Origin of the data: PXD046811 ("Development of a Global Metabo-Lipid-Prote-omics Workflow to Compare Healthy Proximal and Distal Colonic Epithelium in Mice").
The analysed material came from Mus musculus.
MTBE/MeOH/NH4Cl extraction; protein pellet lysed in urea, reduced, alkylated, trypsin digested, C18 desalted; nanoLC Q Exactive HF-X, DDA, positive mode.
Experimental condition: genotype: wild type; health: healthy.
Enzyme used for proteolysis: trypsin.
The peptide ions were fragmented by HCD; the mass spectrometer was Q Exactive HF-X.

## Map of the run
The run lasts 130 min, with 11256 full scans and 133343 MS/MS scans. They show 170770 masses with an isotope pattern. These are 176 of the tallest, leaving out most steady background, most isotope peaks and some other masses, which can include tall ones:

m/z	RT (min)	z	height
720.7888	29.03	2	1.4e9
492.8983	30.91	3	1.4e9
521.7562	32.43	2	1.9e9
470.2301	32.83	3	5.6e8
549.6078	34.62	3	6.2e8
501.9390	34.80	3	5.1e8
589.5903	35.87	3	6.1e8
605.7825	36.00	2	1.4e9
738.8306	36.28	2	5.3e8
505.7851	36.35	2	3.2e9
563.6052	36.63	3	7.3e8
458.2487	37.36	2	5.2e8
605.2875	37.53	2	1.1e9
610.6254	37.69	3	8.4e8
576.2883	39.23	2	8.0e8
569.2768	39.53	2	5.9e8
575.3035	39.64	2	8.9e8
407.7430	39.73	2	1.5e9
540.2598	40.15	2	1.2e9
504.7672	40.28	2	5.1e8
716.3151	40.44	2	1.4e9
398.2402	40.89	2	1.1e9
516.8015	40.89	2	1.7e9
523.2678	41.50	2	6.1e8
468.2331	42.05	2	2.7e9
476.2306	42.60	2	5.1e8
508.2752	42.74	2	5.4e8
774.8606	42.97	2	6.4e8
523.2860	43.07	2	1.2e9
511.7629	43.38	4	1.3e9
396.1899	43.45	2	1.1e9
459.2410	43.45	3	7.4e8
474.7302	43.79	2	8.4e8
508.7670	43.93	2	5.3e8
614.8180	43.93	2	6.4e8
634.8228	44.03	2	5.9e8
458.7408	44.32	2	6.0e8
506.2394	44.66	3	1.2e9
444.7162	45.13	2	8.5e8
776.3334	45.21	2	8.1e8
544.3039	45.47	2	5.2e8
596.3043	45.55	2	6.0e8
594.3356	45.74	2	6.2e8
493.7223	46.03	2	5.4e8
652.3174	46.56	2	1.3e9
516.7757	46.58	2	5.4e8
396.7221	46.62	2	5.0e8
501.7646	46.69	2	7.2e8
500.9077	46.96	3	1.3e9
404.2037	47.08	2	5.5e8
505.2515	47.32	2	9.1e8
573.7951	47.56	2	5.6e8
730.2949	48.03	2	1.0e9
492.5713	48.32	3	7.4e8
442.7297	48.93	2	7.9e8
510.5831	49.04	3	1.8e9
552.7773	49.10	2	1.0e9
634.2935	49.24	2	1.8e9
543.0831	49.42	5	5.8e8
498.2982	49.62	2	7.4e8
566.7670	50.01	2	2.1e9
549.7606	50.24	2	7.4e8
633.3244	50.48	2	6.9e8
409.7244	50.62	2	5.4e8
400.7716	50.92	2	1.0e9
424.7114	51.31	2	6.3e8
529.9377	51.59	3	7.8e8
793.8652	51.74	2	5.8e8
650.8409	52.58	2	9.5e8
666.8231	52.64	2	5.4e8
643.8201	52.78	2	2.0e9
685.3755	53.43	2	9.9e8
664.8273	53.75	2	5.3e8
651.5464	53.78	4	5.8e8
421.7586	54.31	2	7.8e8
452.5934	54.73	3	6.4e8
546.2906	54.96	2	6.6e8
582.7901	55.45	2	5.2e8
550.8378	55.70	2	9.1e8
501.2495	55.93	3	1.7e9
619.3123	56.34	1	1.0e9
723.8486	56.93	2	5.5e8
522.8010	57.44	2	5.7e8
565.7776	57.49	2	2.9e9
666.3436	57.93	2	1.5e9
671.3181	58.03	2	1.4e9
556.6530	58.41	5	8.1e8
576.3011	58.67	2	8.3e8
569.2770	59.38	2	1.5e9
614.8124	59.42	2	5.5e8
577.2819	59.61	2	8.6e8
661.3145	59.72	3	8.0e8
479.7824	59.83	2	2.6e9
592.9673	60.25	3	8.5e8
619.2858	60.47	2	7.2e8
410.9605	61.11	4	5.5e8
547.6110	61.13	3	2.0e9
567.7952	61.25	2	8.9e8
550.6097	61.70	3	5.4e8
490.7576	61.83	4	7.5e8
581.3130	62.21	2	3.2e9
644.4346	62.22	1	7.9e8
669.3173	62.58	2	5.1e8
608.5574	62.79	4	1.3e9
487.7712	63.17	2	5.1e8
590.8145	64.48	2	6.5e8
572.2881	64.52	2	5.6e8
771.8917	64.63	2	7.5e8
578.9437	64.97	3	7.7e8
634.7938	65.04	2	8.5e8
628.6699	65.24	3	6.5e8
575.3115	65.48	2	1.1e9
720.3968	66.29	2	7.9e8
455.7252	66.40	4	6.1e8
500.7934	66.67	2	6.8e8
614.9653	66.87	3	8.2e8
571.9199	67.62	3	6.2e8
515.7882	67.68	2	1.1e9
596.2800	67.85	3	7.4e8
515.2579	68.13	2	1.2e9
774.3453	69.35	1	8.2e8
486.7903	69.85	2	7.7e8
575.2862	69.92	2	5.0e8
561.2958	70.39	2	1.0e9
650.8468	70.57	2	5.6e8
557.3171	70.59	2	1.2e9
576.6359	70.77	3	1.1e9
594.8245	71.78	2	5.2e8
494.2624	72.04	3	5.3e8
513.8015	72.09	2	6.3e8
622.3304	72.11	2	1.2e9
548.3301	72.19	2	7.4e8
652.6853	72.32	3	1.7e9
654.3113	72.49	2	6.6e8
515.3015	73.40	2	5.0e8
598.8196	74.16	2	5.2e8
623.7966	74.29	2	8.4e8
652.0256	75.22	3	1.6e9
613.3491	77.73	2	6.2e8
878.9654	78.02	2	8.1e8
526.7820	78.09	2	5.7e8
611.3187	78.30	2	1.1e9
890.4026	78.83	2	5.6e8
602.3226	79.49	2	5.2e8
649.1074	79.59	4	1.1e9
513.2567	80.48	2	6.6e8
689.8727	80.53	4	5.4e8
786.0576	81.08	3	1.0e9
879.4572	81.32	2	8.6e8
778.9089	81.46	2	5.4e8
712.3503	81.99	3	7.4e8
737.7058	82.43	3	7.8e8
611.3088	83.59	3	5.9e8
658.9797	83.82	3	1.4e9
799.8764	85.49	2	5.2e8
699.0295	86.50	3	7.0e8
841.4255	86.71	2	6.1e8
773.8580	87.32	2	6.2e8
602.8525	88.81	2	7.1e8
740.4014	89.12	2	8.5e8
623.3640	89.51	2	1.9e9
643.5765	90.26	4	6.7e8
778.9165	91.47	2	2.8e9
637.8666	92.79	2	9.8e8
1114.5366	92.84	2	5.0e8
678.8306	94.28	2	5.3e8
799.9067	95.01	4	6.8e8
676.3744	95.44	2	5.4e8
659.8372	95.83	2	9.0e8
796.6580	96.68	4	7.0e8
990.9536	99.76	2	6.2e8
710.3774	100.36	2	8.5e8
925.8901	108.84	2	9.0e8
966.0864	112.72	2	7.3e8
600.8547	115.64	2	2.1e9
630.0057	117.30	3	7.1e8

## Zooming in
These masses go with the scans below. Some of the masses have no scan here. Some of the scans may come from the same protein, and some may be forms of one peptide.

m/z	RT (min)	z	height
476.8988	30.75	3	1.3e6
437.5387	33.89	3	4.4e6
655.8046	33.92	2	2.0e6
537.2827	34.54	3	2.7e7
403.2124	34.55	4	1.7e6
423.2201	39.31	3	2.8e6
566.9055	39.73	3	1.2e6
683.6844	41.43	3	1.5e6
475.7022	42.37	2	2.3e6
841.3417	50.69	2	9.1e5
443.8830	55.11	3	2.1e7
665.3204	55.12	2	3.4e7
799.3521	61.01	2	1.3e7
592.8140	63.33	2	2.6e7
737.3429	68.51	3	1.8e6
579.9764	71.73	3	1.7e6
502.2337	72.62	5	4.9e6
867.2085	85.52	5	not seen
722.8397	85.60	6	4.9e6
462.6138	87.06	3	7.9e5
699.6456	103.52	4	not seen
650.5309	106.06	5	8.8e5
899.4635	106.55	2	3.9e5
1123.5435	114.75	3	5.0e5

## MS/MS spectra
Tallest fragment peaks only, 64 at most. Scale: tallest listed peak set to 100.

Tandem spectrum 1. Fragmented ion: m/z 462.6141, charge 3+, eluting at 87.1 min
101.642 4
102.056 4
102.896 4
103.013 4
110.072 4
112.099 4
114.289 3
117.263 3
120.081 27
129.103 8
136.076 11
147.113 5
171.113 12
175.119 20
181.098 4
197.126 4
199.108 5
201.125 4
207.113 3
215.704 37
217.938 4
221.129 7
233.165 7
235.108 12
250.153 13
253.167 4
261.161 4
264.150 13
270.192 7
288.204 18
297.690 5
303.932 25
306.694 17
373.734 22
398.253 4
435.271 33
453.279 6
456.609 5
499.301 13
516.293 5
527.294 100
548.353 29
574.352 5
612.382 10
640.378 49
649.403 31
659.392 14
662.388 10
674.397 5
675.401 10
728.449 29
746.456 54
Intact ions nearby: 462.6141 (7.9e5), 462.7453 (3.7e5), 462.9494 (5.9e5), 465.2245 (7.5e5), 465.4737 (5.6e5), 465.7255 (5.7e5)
Best match: LRQELPTLFLR - firm
From: Uncharacterized protein (2310061I04Rik, Q3UM69)
Annotated peaks:
- 527.294: b4
- 746.456: y6
- 640.378: b5
- 435.271: y3
- 649.403: y5
- 548.353: y4
- 728.449: y6-18
- 120.081: imm F
- 373.734: y6(2+)
- 175.119: y1
- 288.204: y2
- 499.301: a4
- 264.150: b4(2+)
- 171.113: PT-28 internal
- 612.382: a5
- 270.192: b2
- 233.165: LF-28 internal
- 199.108: PT internal
- 456.609: prec-18(3+)
- 253.167: b2-17
- 102.056: imm E
- 398.253: b3
- 261.161: LF internal
- 181.098: PT-18 internal

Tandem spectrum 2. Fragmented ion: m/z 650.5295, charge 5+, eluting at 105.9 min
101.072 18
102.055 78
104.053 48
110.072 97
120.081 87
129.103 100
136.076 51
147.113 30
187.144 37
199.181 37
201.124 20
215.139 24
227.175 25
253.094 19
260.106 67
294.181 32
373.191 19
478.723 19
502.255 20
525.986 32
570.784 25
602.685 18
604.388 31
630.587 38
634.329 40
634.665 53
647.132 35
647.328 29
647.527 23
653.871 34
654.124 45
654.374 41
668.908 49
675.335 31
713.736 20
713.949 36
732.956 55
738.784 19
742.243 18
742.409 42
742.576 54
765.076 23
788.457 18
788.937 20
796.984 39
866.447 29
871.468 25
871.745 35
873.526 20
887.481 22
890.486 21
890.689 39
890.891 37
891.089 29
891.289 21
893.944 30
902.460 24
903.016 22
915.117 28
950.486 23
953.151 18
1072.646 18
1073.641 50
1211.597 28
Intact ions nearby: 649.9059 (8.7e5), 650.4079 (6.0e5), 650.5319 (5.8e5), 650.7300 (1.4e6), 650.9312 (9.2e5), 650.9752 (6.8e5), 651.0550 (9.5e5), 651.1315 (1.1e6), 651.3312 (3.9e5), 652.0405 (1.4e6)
Best match: DHDRFWVLAAHPNLNLFAAGHDGGMIVFK - good
From: Coatomer subunit alpha (Copa, Q8CIE6)
Annotated peaks:
- 129.103: y1-18
- 110.072: imm H
- 120.081: imm F
- 634.665: y18(3+) iso1
- 104.053: imm M
- 634.329: y18(3+)
- 647.132: prec-17(5+)
- 294.181: y2
- 675.335: y13(2+)
- 147.113: y1
- 893.944: b15(2+)
- 647.328: prec-17(5+) iso1
- 866.447: y8
- 1211.597: b10
- 570.784: b9(2+)
- 902.460: y17(2+)
- 765.076: y22(3+)
- 950.486: b16(2+)
- 647.527: prec-17(5+) iso2
- 502.255: y9(2+)
- 253.094: b2
- 478.723: b7(2+)

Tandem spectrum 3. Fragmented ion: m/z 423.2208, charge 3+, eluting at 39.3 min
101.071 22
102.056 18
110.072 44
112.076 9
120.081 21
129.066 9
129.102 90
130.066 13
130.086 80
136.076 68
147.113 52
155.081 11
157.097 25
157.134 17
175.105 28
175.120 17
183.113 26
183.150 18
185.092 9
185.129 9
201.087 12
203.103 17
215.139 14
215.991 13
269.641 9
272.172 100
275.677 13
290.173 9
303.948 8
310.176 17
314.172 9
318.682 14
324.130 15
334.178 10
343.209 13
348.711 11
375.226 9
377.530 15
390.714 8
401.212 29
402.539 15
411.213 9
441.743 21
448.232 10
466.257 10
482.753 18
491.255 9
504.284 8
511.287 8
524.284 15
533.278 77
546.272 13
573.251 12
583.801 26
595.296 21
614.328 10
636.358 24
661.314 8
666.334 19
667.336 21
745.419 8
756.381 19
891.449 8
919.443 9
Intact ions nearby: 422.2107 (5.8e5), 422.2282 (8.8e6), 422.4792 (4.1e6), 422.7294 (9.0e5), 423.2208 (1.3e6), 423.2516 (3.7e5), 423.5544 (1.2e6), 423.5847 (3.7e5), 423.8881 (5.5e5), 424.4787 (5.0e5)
Best match: TTTGRPTGWYK - firm
From: N-sulfoglucosamine sulfohydrolase (Sgsh, Q9JHK6)
Annotated peaks:
- 129.102: y1-18
- 130.086: y1-17
- 533.278: y9(2+)
- 136.076: imm Y
- 147.113: y1
- 175.105: a2
- 583.801: y10(2+)
- 482.753: y8(2+)
- 310.176: y2
- 203.103: b2
- 614.328: b6
- 185.092: b2-18

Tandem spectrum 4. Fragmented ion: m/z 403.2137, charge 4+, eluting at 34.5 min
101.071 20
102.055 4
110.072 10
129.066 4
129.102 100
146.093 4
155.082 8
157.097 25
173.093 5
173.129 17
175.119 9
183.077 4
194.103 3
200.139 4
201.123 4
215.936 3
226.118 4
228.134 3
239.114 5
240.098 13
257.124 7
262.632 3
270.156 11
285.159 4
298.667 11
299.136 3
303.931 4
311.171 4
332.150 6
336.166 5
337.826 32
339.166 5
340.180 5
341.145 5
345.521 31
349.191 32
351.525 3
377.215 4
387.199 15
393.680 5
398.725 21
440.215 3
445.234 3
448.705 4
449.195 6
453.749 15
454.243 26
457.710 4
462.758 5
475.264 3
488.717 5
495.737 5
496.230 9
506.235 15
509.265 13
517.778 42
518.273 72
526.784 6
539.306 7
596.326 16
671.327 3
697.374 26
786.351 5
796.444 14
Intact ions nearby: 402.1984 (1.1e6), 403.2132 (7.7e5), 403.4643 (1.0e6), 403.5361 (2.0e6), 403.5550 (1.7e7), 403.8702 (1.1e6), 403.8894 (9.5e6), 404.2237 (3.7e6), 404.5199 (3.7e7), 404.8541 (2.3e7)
Best match: HIHITQATETTTTR - tentative
From: Clathrin interactor 1 (Clint1, Q99KN9), if the peptide is right
Annotated peaks:
- 101.071: imm Q
- 110.072: imm H
- 496.230: y9-17(2+)
- 175.119: y1
- 495.737: y9-18(2+)
- 377.215: y3
- 102.055: imm E
Further peaks fit a co-eluting peptide: GVQQVTGHGGLR [z=3] - b2 157.097, y5 539.306, y6 596.326, y7 697.374, y8 796.444

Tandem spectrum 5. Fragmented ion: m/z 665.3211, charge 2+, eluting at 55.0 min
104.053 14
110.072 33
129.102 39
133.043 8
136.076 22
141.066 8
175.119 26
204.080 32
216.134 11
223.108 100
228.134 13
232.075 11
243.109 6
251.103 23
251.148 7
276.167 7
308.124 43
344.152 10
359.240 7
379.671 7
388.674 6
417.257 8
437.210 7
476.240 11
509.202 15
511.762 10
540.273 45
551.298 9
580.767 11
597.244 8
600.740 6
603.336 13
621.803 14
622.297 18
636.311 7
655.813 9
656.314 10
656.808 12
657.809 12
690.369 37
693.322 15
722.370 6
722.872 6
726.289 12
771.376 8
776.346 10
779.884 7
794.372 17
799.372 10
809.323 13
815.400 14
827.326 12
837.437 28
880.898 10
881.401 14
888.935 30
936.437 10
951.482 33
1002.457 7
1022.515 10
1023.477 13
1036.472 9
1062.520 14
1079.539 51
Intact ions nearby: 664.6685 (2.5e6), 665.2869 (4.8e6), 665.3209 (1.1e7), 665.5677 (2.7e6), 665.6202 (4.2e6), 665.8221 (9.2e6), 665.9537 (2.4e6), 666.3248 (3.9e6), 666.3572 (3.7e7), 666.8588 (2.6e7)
Best match: SYGANFSWNKR - firm
From: NADH dehydrogenase [ubiquinone] iron-sulfur protein 4, mitochondrial (Ndufs4, Q9CXZ1)
Annotated peaks:
- 223.108: a2
- 1079.539: y9
- 540.273: y9(2+)
- 308.124: b3
- 690.369: y5
- 951.482: y7
- 837.437: y6
- 175.119: y1
- 251.103: b2
- 136.076: imm Y
- 621.803: y10(2+)
- 1062.520: y9-17
- 603.336: y4
- 656.808: prec-17(2+)
- 476.240: y7(2+)
- 511.762: y8(2+)
- 656.314: prec-18(2+)
- 1022.515: y8
- 417.257: y3
- 243.109: GAN internal
Further peaks fit a co-eluting peptide: HLDAC[Carbamidomethyl]ETMGNATAIC[Carbamidomethyl]SDK [z=3] - b2 251.148, y4 509.202, b5 597.244, y6 693.322, b6 726.289, y7 794.372, y10 1036.472

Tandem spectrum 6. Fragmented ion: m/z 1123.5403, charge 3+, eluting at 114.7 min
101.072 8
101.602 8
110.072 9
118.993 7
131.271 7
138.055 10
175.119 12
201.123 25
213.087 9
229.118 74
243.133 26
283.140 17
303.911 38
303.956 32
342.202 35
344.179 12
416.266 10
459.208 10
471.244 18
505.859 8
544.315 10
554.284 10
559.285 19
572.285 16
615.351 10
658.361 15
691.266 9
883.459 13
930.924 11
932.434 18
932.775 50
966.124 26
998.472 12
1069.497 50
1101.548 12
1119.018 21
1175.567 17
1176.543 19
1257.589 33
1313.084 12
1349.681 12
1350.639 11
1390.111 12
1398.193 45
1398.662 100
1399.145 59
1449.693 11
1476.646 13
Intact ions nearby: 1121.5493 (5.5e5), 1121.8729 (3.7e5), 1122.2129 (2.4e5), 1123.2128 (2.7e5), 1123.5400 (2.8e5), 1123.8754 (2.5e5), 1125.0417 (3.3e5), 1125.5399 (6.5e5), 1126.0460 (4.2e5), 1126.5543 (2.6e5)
Best match: DLLETPGQYLVYNGDLVEYDADHMAQLQR via the M+2 peak - good; alternatively DLLETPGQ[Deamidated]YLVYNGDLVEYDADHMAQLQR via the M+1 peak - speculative
Deamidation and a 13C precursor both add about 1 Da.
From: Exocyst complex component 8 (Exoc8, Q6PGF7)
Annotated peaks for the leading candidate:
- 229.118: b2
- 1069.497: y18(2+)
- 342.202: b3
- 201.123: a2
- 1119.018: y19(2+)
- 559.285: PGQYL internal
- 471.244: b4
- 1175.567: y20(2+)
- 283.140: PGQ internal
- 572.285: b5
- 1476.646: y12
- 883.459: y7
- 175.119: y1
- 998.472: y8
- 344.179: LET internal
- 930.924: y16(2+)
- 416.266: y3
- 544.315: y4
- 615.351: y5
- 554.284: b5-18
- 110.072: imm H
- 101.072: imm Q

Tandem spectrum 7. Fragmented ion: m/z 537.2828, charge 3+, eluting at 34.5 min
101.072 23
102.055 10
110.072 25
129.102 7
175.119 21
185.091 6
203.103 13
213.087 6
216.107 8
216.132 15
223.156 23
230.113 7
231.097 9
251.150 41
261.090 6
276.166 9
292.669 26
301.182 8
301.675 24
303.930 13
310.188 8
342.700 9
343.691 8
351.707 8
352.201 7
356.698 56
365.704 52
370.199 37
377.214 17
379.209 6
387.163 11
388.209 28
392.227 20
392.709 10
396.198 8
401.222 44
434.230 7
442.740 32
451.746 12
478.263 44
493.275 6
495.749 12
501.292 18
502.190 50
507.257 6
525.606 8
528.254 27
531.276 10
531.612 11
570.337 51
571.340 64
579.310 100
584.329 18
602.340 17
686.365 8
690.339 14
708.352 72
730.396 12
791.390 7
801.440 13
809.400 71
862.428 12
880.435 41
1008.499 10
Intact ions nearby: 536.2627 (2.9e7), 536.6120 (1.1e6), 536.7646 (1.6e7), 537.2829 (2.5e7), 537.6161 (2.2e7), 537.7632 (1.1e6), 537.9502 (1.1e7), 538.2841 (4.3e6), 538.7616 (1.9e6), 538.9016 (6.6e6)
Best match: HIHITQATETTTTR - firm
From: Clathrin interactor 1 (Clint1, Q99KN9)
Annotated peaks:
- 579.310: y5
- 708.352: y6
- 809.400: y7
- 356.698: b6-18(2+)
- 365.704: b6(2+)
- 478.263: y4
- 401.222: b7(2+)
- 880.435: y8
- 251.150: b2
- 370.199: b3-18
- 442.740: b8-18(2+)
- 388.209: b3
- 292.669: b5-18(2+)
- 110.072: imm H
- 301.675: b5(2+)
- 101.072: imm Q
- 223.156: a2
- 175.119: y1
- 584.329: b5-18
- 501.292: b4
- 377.214: y3
- 602.340: b5
- 690.339: y6-18
- 801.440: b7
- 203.103: TT internal
- 495.749: y9-18(2+)
- 451.746: b8(2+)
- 730.396: b6
- 862.428: y8-18
- 531.612: prec-17(3+)
- 1008.499: y9
- 102.055: imm E
- 531.276: prec-18(3+)
- 392.709: b7-17(2+)
- 231.097: TE internal
- 276.166: y2
- 396.198: y7-18(2+)
- 230.113: TQ internal
- 791.390: y7-18
- 213.087: TE-18 internal
- 507.257: b9-18(2+)
- 185.091: TT-18 internal

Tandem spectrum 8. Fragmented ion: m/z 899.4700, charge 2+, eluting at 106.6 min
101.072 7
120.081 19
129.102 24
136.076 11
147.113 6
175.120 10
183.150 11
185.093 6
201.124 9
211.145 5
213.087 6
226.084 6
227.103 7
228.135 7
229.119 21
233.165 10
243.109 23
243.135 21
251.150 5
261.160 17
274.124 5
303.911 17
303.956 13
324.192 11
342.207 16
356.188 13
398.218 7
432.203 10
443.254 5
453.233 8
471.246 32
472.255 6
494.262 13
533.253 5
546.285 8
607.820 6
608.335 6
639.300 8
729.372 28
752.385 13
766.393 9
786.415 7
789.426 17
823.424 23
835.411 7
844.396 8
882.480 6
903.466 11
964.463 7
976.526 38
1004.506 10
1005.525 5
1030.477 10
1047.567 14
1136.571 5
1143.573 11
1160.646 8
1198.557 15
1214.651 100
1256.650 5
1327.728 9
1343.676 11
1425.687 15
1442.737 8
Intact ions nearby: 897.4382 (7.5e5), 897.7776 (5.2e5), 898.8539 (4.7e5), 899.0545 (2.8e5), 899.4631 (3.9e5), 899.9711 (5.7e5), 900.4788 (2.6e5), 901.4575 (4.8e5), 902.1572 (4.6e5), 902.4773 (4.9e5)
Best match: NQIVSLLWDPVTPC[Carbamidomethyl]R - firm
From: Elongator complex protein 1 (Elp1, Q7TT37)
Annotated peaks:
- 729.372: y6
- 243.109: b2
- 356.188: b3
- 1143.573: y9
- 1343.676: y11
- 432.203: y3
- 175.120: y1
- 1030.477: y8
- 844.396: y7
- 1442.737: y12
- 101.072: imm Q
- 226.084: b2-17
- 533.253: y4
- 1256.650: y10
Further peaks fit a co-eluting peptide: EVIELPLTNPELFQR [z=2] - b2 229.119, b4 471.246, y6 789.426, y7 903.466, y10 1214.651

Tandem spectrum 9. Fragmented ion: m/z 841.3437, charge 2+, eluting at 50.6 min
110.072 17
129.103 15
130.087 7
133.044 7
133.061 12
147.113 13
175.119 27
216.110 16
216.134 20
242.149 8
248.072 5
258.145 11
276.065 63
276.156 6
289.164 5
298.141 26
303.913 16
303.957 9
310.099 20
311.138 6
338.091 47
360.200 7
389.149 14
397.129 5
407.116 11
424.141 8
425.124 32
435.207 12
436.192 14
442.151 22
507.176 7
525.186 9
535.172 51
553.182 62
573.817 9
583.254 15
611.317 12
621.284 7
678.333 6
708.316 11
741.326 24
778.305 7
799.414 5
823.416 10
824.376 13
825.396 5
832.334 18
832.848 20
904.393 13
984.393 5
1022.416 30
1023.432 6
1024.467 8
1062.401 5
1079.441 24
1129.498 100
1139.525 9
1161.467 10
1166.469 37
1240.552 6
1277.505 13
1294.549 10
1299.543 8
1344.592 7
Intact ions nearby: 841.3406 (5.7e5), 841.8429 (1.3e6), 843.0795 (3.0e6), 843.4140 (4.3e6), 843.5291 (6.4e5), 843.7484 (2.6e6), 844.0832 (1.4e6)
Best match: C[Pyro-carbamidomethyl]GHSQPQYGTFC[Carbamidomethyl]EK - fair
From: N-sulfoglucosamine sulfohydrolase (Sgsh, Q9JHK6), if the peptide is right
Annotated peaks:
- 1129.498: y9
- 553.182: b5
- 535.172: b5-18
- 338.091: b3
- 425.124: b4
- 741.326: y6
- 310.099: a3
- 832.334: prec-18(2+)
- 110.072: imm H
- 129.103: y1-18
- 583.254: y4
- 436.192: y3
- 147.113: y1
- 904.393: y7
- 407.116: b4-18
- 258.145: y2-18
- 525.186: a5
- 133.044: imm C(cam)
- 1344.592: y11
- 778.305: b7
- 130.087: y1-17
- 276.156: y2
- 1240.552: y10-17
- 397.129: a4

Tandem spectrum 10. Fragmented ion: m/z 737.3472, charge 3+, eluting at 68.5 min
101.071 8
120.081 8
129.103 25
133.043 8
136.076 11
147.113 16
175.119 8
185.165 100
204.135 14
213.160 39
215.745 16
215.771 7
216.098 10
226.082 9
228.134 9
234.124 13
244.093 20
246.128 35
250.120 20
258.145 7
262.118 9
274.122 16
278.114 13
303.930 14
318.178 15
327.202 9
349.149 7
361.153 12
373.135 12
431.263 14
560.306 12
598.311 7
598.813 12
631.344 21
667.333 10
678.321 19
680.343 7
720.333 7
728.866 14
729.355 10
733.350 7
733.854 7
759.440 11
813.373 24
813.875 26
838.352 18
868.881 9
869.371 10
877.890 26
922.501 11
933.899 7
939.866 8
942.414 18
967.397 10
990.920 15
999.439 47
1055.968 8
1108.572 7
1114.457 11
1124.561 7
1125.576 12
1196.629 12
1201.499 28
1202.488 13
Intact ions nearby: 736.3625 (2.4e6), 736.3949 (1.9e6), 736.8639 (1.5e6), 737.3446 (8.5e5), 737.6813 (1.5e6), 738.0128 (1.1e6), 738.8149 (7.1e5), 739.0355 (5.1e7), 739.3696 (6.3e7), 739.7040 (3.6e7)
Best match: VLNEEC[Carbamidomethyl]DQNWYKAELNGK - firm
From: Growth factor receptor-bound protein 2 (Grb2, Q60631)
Annotated peaks:
- 185.165: a2
- 999.439: y16(2+)
- 213.160: b2
- 813.875: y13(2+) iso1
- 877.890: y14(2+)
- 129.103: y1-18
- 813.373: y13(2+)
- 631.344: y6
- 244.093: NE internal
- 942.414: y15(2+)
- 147.113: y1
- 318.178: y3
- 990.920: y16-17(2+)
- 204.135: y2
- 431.263: y4
- 560.306: y5
- 373.135: NEE internal
- 922.501: y8
- 759.440: y7
- 136.076: imm Y
- 216.098: NE-28 internal
- 869.371: y14-17(2+)
- 667.333: y11-17(2+)
- 228.134: LN internal
- 868.881: y14-18(2+)
- 327.202: b3
- 226.082: NE-18 internal
- 101.071: imm Q
- 133.043: imm C(cam)
- 1055.968: y17(2+)
- 933.899: y15-17(2+)
- 1108.572: y9
- 733.854: y12(2+) iso1
- 733.350: y12(2+)

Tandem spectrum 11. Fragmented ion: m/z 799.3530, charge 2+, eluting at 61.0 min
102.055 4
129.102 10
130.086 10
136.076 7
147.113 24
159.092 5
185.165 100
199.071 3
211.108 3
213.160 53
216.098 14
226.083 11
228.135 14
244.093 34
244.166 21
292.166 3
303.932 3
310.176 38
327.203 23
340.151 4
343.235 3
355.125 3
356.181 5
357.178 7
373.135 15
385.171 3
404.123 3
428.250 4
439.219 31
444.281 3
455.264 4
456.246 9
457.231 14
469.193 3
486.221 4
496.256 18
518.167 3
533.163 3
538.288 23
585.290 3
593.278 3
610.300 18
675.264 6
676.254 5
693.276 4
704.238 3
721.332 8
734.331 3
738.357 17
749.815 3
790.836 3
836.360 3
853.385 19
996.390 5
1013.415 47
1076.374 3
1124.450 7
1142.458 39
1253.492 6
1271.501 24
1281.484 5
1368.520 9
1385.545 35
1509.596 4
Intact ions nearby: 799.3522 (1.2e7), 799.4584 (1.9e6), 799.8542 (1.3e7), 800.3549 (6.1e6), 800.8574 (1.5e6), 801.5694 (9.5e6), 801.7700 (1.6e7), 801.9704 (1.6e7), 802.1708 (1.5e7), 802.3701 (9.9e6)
Relative to scan 10, this peptide measures about 612.33 Da lighter. Recurring here: scan 10's b2, b3 and y1. Shifted by that mass, divided by the ion's charge: scan 10's y8 to 310.176 (y2 here), y9 to 496.256 (y3 here), y16(2+) to 693.276 (y10(2+) here), y17(2+) to 749.815 (y11(2+) here).
Best match: VLNEEC[Carbamidomethyl]DQNWYK - firm
From: Growth factor receptor-bound protein 2 (Grb2, Q60631)
Annotated peaks:
- 185.165: a2
- 213.160: b2
- 1013.415: y7
- 1142.458: y8
- 310.176: y2
- 1385.545: y10
- 244.093: NE internal
- 439.219: b4-17
- 1271.501: y9
- 147.113: y1
- 327.203: b3
- 853.385: y6
- 610.300: y4
- 496.256: y3
- 738.357: y5
- 373.135: NEE internal
- 216.098: NE-28 internal
- 228.135: LN internal
- 226.083: NE-18 internal
- 129.102: y1-18
- 130.086: y1-17
- 456.246: b4
- 1368.520: y10-17
- 721.332: y5-17
- 136.076: imm Y
- 1124.450: y8-18
- 357.178: LNE internal
- 1253.492: y9-18
- 159.092: imm W
- 996.390: y7-17
- 693.276: y10(2+)
- 102.055: imm E
- 428.250: a4
- 486.221: LNEE internal
- 790.836: prec-17(2+)
- 533.163: NEEC[Carbamidomethyl] internal
- 749.815: y11(2+)
- 355.125: NEE-18 internal
- 585.290: b5
- 518.167: C[Carbamidomethyl]DQN internal
- 292.166: y2-18
- 404.123: C[Carbamidomethyl]DQ internal
- 836.360: y6-17
- 593.278: y4-17

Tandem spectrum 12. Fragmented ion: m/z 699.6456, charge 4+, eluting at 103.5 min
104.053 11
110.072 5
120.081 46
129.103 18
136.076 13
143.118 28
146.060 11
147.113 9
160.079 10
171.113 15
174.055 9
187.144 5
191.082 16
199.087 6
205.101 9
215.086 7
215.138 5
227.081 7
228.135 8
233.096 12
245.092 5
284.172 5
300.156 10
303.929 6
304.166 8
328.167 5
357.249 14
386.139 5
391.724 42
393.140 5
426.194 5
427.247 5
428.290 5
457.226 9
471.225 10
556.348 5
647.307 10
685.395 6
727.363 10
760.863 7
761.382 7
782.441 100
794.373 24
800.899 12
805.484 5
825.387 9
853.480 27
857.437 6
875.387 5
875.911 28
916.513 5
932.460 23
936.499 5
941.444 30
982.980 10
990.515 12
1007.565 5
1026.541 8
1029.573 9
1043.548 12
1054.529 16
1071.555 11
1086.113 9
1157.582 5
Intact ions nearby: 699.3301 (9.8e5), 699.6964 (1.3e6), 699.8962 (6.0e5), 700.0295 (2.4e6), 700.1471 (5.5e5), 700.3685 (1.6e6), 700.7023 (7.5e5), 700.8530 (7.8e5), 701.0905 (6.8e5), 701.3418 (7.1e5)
Best match: no peptide assigned

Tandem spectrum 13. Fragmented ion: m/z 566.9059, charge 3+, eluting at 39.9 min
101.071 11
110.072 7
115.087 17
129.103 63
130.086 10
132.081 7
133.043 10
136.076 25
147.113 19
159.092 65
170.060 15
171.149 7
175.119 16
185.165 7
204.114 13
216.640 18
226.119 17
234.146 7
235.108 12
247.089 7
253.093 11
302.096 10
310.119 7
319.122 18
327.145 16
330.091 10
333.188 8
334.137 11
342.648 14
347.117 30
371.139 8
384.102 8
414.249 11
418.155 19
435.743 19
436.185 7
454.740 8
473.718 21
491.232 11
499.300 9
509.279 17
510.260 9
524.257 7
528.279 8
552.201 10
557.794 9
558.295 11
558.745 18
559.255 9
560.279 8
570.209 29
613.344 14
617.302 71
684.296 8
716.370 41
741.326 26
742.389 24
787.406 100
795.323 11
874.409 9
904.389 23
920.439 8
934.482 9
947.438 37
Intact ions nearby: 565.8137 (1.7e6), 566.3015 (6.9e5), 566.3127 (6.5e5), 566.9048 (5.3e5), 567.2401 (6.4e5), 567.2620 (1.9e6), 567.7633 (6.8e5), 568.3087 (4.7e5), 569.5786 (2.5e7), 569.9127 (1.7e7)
Best match: C[Carbamidomethyl]GHSQPQYGTFC[Carbamidomethyl]EK - firm
From: N-sulfoglucosamine sulfohydrolase (Sgsh, Q9JHK6)
Annotated peaks:
- 129.103: y1-18
- 570.209: b5
- 741.326: y6
- 136.076: imm Y
- 904.389: y7
- 147.113: y1
- 795.323: b7
- 334.137: b6(2+)
- 101.071: imm Q
- 552.201: b5-18
- 130.086: y1-17
- 133.043: a1
- 684.296: y5
- 110.072: imm H
- 436.185: y3
Further peaks fit a co-eluting peptide: WC[Carbamidomethyl]AVGQQER [z=2] - y1 175.119, b2 347.117, b3 418.155, y4 560.279, y5 617.302, y6 716.370, y7 787.406, y8 947.438

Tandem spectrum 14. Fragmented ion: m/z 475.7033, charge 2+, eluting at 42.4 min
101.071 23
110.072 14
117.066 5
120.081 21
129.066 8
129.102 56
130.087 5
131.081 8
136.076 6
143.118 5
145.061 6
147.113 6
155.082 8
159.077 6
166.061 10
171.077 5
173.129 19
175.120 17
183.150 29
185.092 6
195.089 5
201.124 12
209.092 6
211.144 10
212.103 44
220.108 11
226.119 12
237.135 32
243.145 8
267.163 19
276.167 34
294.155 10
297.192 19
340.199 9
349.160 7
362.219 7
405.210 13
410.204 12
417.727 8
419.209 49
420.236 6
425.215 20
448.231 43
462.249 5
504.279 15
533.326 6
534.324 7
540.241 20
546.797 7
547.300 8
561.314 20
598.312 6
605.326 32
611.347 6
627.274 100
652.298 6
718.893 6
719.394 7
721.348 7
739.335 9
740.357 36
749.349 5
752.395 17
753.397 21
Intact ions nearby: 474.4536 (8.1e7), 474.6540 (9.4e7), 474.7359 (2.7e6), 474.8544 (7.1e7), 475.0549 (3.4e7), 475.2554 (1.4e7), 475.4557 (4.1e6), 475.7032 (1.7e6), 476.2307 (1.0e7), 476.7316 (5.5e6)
Best match: no reliable match
Several fragments fit a peptide of similar m/z: GGPLSDSYR [z=2] - y1 175.120, b3 212.103, y3 425.215, y4 540.241, y5 627.274, y6 740.357

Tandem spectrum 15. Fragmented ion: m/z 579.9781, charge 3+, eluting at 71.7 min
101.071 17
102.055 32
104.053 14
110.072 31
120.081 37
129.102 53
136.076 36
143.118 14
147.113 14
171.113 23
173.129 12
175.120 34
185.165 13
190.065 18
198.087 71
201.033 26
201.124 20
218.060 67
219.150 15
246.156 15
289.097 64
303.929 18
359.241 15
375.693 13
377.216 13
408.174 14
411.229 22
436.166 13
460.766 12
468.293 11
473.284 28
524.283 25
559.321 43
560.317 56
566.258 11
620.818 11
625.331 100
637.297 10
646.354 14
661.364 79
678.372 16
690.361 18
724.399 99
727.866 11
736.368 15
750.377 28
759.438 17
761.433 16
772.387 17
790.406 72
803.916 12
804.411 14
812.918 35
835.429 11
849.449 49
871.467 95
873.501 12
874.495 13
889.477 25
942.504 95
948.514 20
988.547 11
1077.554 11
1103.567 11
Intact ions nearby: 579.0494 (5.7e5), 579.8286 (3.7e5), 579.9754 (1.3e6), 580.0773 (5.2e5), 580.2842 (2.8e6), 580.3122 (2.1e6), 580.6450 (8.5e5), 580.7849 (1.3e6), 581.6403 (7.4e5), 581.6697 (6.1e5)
Best match: LGLVDHDVVETSNLAR - firm
From: Adenylyltransferase and sulfurtransferase MOCS3 (Mocs3, A2BDX3)
Annotated peaks:
- 871.467: y8-18
- 661.364: y6
- 790.406: y7
- 560.317: y5
- 849.449: b8
- 812.918: y15(2+)
- 175.120: y1
- 102.055: imm E
- 110.072: imm H
- 750.377: b7
- 473.284: y4
- 889.477: y8
- 171.113: b2
- 948.514: b9
- 359.241: y3
- 246.156: y2
- 804.411: y15-17(2+)
- 143.118: a2
- 375.693: b7(2+)
- 803.916: y15-18(2+)
- 727.866: y13(2+)
- 1077.554: b10
- 620.818: y11(2+)
- 988.547: y9
- 1103.567: y10

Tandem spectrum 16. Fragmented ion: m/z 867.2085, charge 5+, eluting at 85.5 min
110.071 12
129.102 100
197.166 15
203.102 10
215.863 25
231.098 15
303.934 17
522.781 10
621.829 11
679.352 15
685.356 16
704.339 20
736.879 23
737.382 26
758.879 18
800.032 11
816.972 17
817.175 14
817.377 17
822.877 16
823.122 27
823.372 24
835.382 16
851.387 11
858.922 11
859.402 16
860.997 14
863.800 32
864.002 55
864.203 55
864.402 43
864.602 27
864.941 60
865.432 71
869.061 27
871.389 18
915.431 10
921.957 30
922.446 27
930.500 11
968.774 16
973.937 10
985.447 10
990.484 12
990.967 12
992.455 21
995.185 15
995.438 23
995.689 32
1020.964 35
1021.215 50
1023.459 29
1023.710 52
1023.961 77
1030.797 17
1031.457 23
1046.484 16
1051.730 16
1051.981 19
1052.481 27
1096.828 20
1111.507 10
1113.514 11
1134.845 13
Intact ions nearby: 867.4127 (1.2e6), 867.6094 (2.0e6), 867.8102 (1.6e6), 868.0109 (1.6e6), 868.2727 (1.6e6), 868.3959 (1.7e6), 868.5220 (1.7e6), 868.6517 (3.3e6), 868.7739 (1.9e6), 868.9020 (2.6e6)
Best match: KILSAC[Carbamidomethyl]EKNPTDAC[Carbamidomethyl]QLNYDMHNPFDIC[Carbamidomethyl]AASYRPIYR - good
From: Coatomer subunit alpha (Copa, Q8CIE6)
Annotated peaks:
- 864.941: y14(2+)
- 864.002: prec-17(5+) iso1
- 864.203: prec-17(5+) iso2
- 864.402: prec-17(5+) iso3
- 863.800: prec-17(5+)
- 921.957: y15(2+)
- 992.455: y24(3+)
- 1096.828: y27(3+)
- 704.339: y17(3+)
- 1030.797: y25(3+)
- 968.774: y23(3+)
- 685.356: y11(2+)
- 679.352: b12(2+)
- 1134.845: y28(3+)
- 990.484: y16(2+)
- 110.071: imm H
- 1113.514: y18(2+)
- 621.829: b11(2+)
- 930.500: b8
- 858.922: b15(2+)
- 522.781: b9(2+)
- 1111.507: b19(2+)

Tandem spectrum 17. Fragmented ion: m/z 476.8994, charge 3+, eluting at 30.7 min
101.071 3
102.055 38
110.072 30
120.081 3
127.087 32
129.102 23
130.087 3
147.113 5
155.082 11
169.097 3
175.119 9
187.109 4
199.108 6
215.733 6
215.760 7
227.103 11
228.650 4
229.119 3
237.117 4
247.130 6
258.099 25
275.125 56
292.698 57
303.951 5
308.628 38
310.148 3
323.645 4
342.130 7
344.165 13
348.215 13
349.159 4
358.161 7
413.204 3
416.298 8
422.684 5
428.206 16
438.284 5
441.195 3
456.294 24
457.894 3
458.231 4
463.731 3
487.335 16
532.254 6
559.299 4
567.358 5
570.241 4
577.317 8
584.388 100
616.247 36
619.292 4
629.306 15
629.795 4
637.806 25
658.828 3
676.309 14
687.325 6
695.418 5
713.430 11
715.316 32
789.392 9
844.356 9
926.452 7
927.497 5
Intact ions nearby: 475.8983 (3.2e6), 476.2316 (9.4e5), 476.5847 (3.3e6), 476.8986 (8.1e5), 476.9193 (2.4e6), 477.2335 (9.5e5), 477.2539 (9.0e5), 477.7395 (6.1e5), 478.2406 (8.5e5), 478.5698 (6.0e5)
Best match: GPPNHHLGPMSER - firm
From: pre-mRNA 3' end processing protein WDR33 (Wdr33, Q8K4P0)
Annotated peaks:
- 102.055: imm E
- 127.087: a2
- 110.072: imm H
- 637.806: y11(2+)
- 676.309: y6
- 155.082: b2
- 789.392: y7
- 175.119: y1
- 926.452: y8
- 532.254: y9(2+)
- 619.292: y5
- 458.231: y12(3+) iso1
- 310.148: y5(2+)
- 457.894: y12(3+)
- 463.731: y8(2+)
Further peaks fit a co-eluting peptide: HHPEDVEPALRK [z=3] - y1 147.113, b2 275.125, y3 416.298, y4 487.335, y5 584.388, b5 616.247, y6 713.430, b6 715.316, b7 844.356

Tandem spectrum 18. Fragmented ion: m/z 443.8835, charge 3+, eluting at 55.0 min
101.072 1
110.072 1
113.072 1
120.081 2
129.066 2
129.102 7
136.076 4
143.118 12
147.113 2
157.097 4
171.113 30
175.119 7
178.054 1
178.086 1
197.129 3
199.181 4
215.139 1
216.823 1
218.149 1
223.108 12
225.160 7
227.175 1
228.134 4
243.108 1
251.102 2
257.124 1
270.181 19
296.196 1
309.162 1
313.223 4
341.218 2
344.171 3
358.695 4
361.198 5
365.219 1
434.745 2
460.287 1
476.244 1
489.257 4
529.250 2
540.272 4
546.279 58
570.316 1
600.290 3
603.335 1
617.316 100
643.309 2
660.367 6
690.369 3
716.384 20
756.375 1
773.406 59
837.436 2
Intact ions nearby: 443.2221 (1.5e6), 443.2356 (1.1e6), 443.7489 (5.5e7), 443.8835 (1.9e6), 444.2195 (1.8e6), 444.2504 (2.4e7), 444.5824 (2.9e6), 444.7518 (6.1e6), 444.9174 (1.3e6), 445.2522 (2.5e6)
The same neutral mass as scan 5, in a different charge state and at about the same time. Recurring here: scan 5's b2, y1, y4, y5, y6, y7(2+) and y9(2+).
Best match: SYGANFSWNKR - good
From: NADH dehydrogenase [ubiquinone] iron-sulfur protein 4, mitochondrial (Ndufs4, Q9CXZ1)
Annotated peaks:
- 223.108: a2
- 175.119: y1
- 540.272: y9(2+)
- 136.076: imm Y
- 690.369: y5
- 120.081: imm F
- 837.436: y6
- 251.102: b2
- 476.244: y7(2+)
- 603.335: y4

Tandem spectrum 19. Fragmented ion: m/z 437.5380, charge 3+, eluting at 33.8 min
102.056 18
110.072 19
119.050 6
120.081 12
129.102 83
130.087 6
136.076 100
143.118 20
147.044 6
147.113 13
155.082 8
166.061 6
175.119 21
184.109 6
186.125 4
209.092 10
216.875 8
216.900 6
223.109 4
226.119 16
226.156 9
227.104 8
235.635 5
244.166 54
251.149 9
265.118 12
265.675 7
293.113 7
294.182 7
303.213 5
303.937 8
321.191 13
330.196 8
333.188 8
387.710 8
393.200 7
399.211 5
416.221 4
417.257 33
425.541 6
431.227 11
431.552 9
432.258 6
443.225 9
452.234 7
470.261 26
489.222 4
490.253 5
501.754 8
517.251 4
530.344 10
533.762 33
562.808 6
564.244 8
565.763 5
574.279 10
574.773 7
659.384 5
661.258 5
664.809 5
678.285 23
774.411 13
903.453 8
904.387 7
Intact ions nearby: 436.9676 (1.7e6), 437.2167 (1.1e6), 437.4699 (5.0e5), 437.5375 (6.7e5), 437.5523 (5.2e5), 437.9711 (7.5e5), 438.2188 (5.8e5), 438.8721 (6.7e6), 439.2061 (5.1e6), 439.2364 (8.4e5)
Best match: YNERYDPEPK - firm
From: Clathrin interactor 1 (Clint1, Q99KN9)
Annotated peaks:
- 136.076: imm Y
- 129.102: y1-18
- 244.166: y2
- 470.261: y4
- 102.056: imm E
- 147.113: y1
- 574.279: y9(2+)
- 226.156: y2-18
- 564.244: ERYD internal
- 130.087: y1-17
- 235.635: y4(2+)
- 565.763: y9-17(2+)
- 517.251: y8(2+)
Further peaks fit a co-eluting peptide: NKYEDEINKR [z=3] - y1 175.119, y2 303.213, y3 417.257, y4 530.344, y5 659.384, y6 774.411, y7 903.453

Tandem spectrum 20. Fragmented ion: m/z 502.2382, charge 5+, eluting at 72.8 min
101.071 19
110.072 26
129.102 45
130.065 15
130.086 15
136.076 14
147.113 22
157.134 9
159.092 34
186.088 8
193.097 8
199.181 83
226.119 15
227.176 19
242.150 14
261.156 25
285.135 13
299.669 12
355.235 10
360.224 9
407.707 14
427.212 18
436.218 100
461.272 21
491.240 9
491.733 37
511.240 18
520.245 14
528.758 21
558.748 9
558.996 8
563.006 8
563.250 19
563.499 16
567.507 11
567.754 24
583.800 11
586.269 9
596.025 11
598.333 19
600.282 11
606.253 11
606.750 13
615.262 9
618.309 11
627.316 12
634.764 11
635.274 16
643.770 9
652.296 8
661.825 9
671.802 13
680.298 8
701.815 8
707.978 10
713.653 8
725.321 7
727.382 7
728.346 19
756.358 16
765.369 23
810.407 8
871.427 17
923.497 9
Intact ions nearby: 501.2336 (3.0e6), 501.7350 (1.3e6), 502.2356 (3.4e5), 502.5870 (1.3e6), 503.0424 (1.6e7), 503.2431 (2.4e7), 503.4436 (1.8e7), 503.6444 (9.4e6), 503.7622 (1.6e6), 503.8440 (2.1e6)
Best match: no reliable match
Several fragments fit a peptide of similar m/z: LIQFHFHWGSSDGQGSEHTVNK [z=5] - y1 147.113, b2 227.176, y2 261.156, b3 355.235, y3 360.224, y4 461.272, y5 598.333, y8 871.427

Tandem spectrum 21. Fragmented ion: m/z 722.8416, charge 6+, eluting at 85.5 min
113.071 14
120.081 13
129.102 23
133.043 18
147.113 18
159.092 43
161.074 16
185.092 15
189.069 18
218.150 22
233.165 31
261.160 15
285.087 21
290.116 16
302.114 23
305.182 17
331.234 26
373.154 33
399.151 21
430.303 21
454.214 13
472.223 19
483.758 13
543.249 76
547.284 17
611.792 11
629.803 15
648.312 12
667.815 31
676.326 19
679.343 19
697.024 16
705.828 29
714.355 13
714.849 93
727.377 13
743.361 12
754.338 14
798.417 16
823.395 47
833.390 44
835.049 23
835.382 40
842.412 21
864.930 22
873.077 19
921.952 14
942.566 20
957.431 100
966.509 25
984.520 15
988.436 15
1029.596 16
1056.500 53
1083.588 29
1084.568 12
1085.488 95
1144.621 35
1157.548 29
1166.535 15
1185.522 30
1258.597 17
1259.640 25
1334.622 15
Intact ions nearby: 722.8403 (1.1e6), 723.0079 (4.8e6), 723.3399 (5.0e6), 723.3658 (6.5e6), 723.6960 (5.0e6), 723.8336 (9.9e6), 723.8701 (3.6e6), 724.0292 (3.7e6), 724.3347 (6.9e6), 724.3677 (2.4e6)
Same neutral mass as scan 16, in a different charge state and at about the same time. Recurring here: scan 16's b12(2+), y14(2+) and y15(2+).
Best match: KILSAC[Carbamidomethyl]EKNPTDAC[Carbamidomethyl]QLNYDMHNPFDIC[Carbamidomethyl]AASYRPIYR - tentative
From: Coatomer subunit alpha (Copa, Q8CIE6), if the peptide is right
Annotated peaks:
- 835.382: y20(3+) iso1
- 835.049: y20(3+)
- 864.930: y14(2+)
- 679.343: b12(2+)
- 133.043: imm C(cam)
- 988.436: b25(3+)
- 921.952: y15(2+)
- 120.081: imm F
Further peaks fit a co-eluting peptide: GHPDLQGQPADDIFESIGDR [z=3] - y5 547.284, b6 648.312, y6 676.326, y7 823.395, b8 833.390, y10 1166.535, y12 1334.622

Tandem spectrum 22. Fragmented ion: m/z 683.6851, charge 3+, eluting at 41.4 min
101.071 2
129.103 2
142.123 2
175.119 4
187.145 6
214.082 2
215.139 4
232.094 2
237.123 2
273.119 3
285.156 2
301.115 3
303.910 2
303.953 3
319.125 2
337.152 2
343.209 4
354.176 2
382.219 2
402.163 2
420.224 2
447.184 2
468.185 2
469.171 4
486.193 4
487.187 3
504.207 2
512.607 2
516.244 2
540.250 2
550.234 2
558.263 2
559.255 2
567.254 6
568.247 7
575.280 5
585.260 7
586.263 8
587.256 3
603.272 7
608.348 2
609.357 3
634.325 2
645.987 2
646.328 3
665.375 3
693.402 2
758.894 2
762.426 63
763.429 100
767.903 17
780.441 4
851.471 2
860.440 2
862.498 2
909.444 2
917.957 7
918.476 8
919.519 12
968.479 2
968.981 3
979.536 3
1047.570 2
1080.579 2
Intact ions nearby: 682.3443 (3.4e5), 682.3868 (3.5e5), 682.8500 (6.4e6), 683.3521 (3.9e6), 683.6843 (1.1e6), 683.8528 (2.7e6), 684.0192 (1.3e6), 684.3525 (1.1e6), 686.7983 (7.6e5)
Best match: ITN[Deamidated]GQPQQTTGAASGGYIKR - firm
From: Synaptosomal-associated protein 23 (Snap23, O09044)
Annotated peaks:
- 762.426: y7-18
- 767.903: y15(2+)
- 917.957: y18(2+)
- 187.145: a2
- 780.441: y7
- 175.119: y1
- 215.139: b2
- 968.981: y19(2+) iso1
- 301.115: N[Deamidated]GQ internal
- 273.119: ASGG internal
- 979.536: y10
- 968.479: y19(2+)
- 860.440: y17(2+)
- 645.987: y19(3+)
- 101.071: imm Q
- 402.163: TN[Deamidated]GQ internal
- 354.176: QPQ internal
- 851.471: y8
- 693.402: y6
- 1080.579: y11
- 758.894: y15-18(2+)
- 909.444: y18-17(2+)

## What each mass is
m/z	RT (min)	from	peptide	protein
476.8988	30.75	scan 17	GPPNHHLGPMSER	Wdr33
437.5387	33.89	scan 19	YNERYDPEPK	Clint1
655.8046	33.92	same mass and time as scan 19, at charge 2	YNERYDPEPK	Clint1
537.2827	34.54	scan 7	HIHITQATETTTTR	Clint1
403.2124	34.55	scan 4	HIHITQATETTTTR (uncertain)	Clint1, if the peptide is right
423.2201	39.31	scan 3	TTTGRPTGWYK	Sgsh
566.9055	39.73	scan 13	C[Carbamidomethyl]GHSQPQYGTFC[Carbamidomethyl]EK	Sgsh
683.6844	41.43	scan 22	ITN[Deamidated]GQPQQTTGAASGGYIKR	Snap23
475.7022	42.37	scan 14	unknown	-
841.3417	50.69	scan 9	C[Pyro-carbamidomethyl]GHSQPQYGTFC[Carbamidomethyl]EK (uncertain)	Sgsh, if the peptide is right
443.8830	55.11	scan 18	SYGANFSWNKR	Ndufs4
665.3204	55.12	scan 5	SYGANFSWNKR	Ndufs4
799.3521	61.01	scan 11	VLNEEC[Carbamidomethyl]DQNWYK	Grb2
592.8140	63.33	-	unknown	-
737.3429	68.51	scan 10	VLNEEC[Carbamidomethyl]DQNWYKAELNGK	Grb2
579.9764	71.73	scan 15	LGLVDHDVVETSNLAR	Mocs3
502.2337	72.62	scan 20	unknown	-
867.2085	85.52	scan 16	KILSAC[Carbamidomethyl]EKNPTDAC[Carbamidomethyl]QLNYDMHNPFDIC[Carbamidomethyl]AASYRPIYR	Copa
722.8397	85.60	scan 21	KILSAC[Carbamidomethyl]EKNPTDAC[Carbamidomethyl]QLNYDMHNPFDIC[Carbamidomethyl]AASYRPIYR (uncertain)	Copa, if the peptide is right
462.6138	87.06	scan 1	LRQELPTLFLR	Uncharacterized protein (Q3UM69)
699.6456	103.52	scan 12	unknown	-
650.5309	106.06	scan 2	DHDRFWVLAAHPNLNLFAAGHDGGMIVFK	Copa
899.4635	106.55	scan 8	NQIVSLLWDPVTPC[Carbamidomethyl]R	Elp1
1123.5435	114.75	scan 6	DLLETPGQYLVYNGDLVEYDADHMAQLQR via the M+2 peak	Exoc8

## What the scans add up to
- Scans 2 and 16: 2 peptides of Coatomer subunit alpha (Copa, Q8CIE6). These scans cover residues 290-318 and 1143-1178 of its 1224 residues. Scan 21 may belong here too.
- Scans 3 and 13: 2 peptides of N-sulfoglucosamine sulfohydrolase (Sgsh, Q9JHK6). These scans cover residues 183-196 and 415-425 of its 502 residues. Scan 9 may belong here too.
- Scans 7 and 19: 2 peptides of Clathrin interactor 1 (Clint1, Q99KN9). These scans cover residues 180-189 and 269-282 of its 631 residues. Scan 4 may belong here too.
- Scans 10 and 11: 2 peptides of Growth factor receptor-bound protein 2 (Grb2, Q60631). These scans cover residues 27-44 of its 217 residues.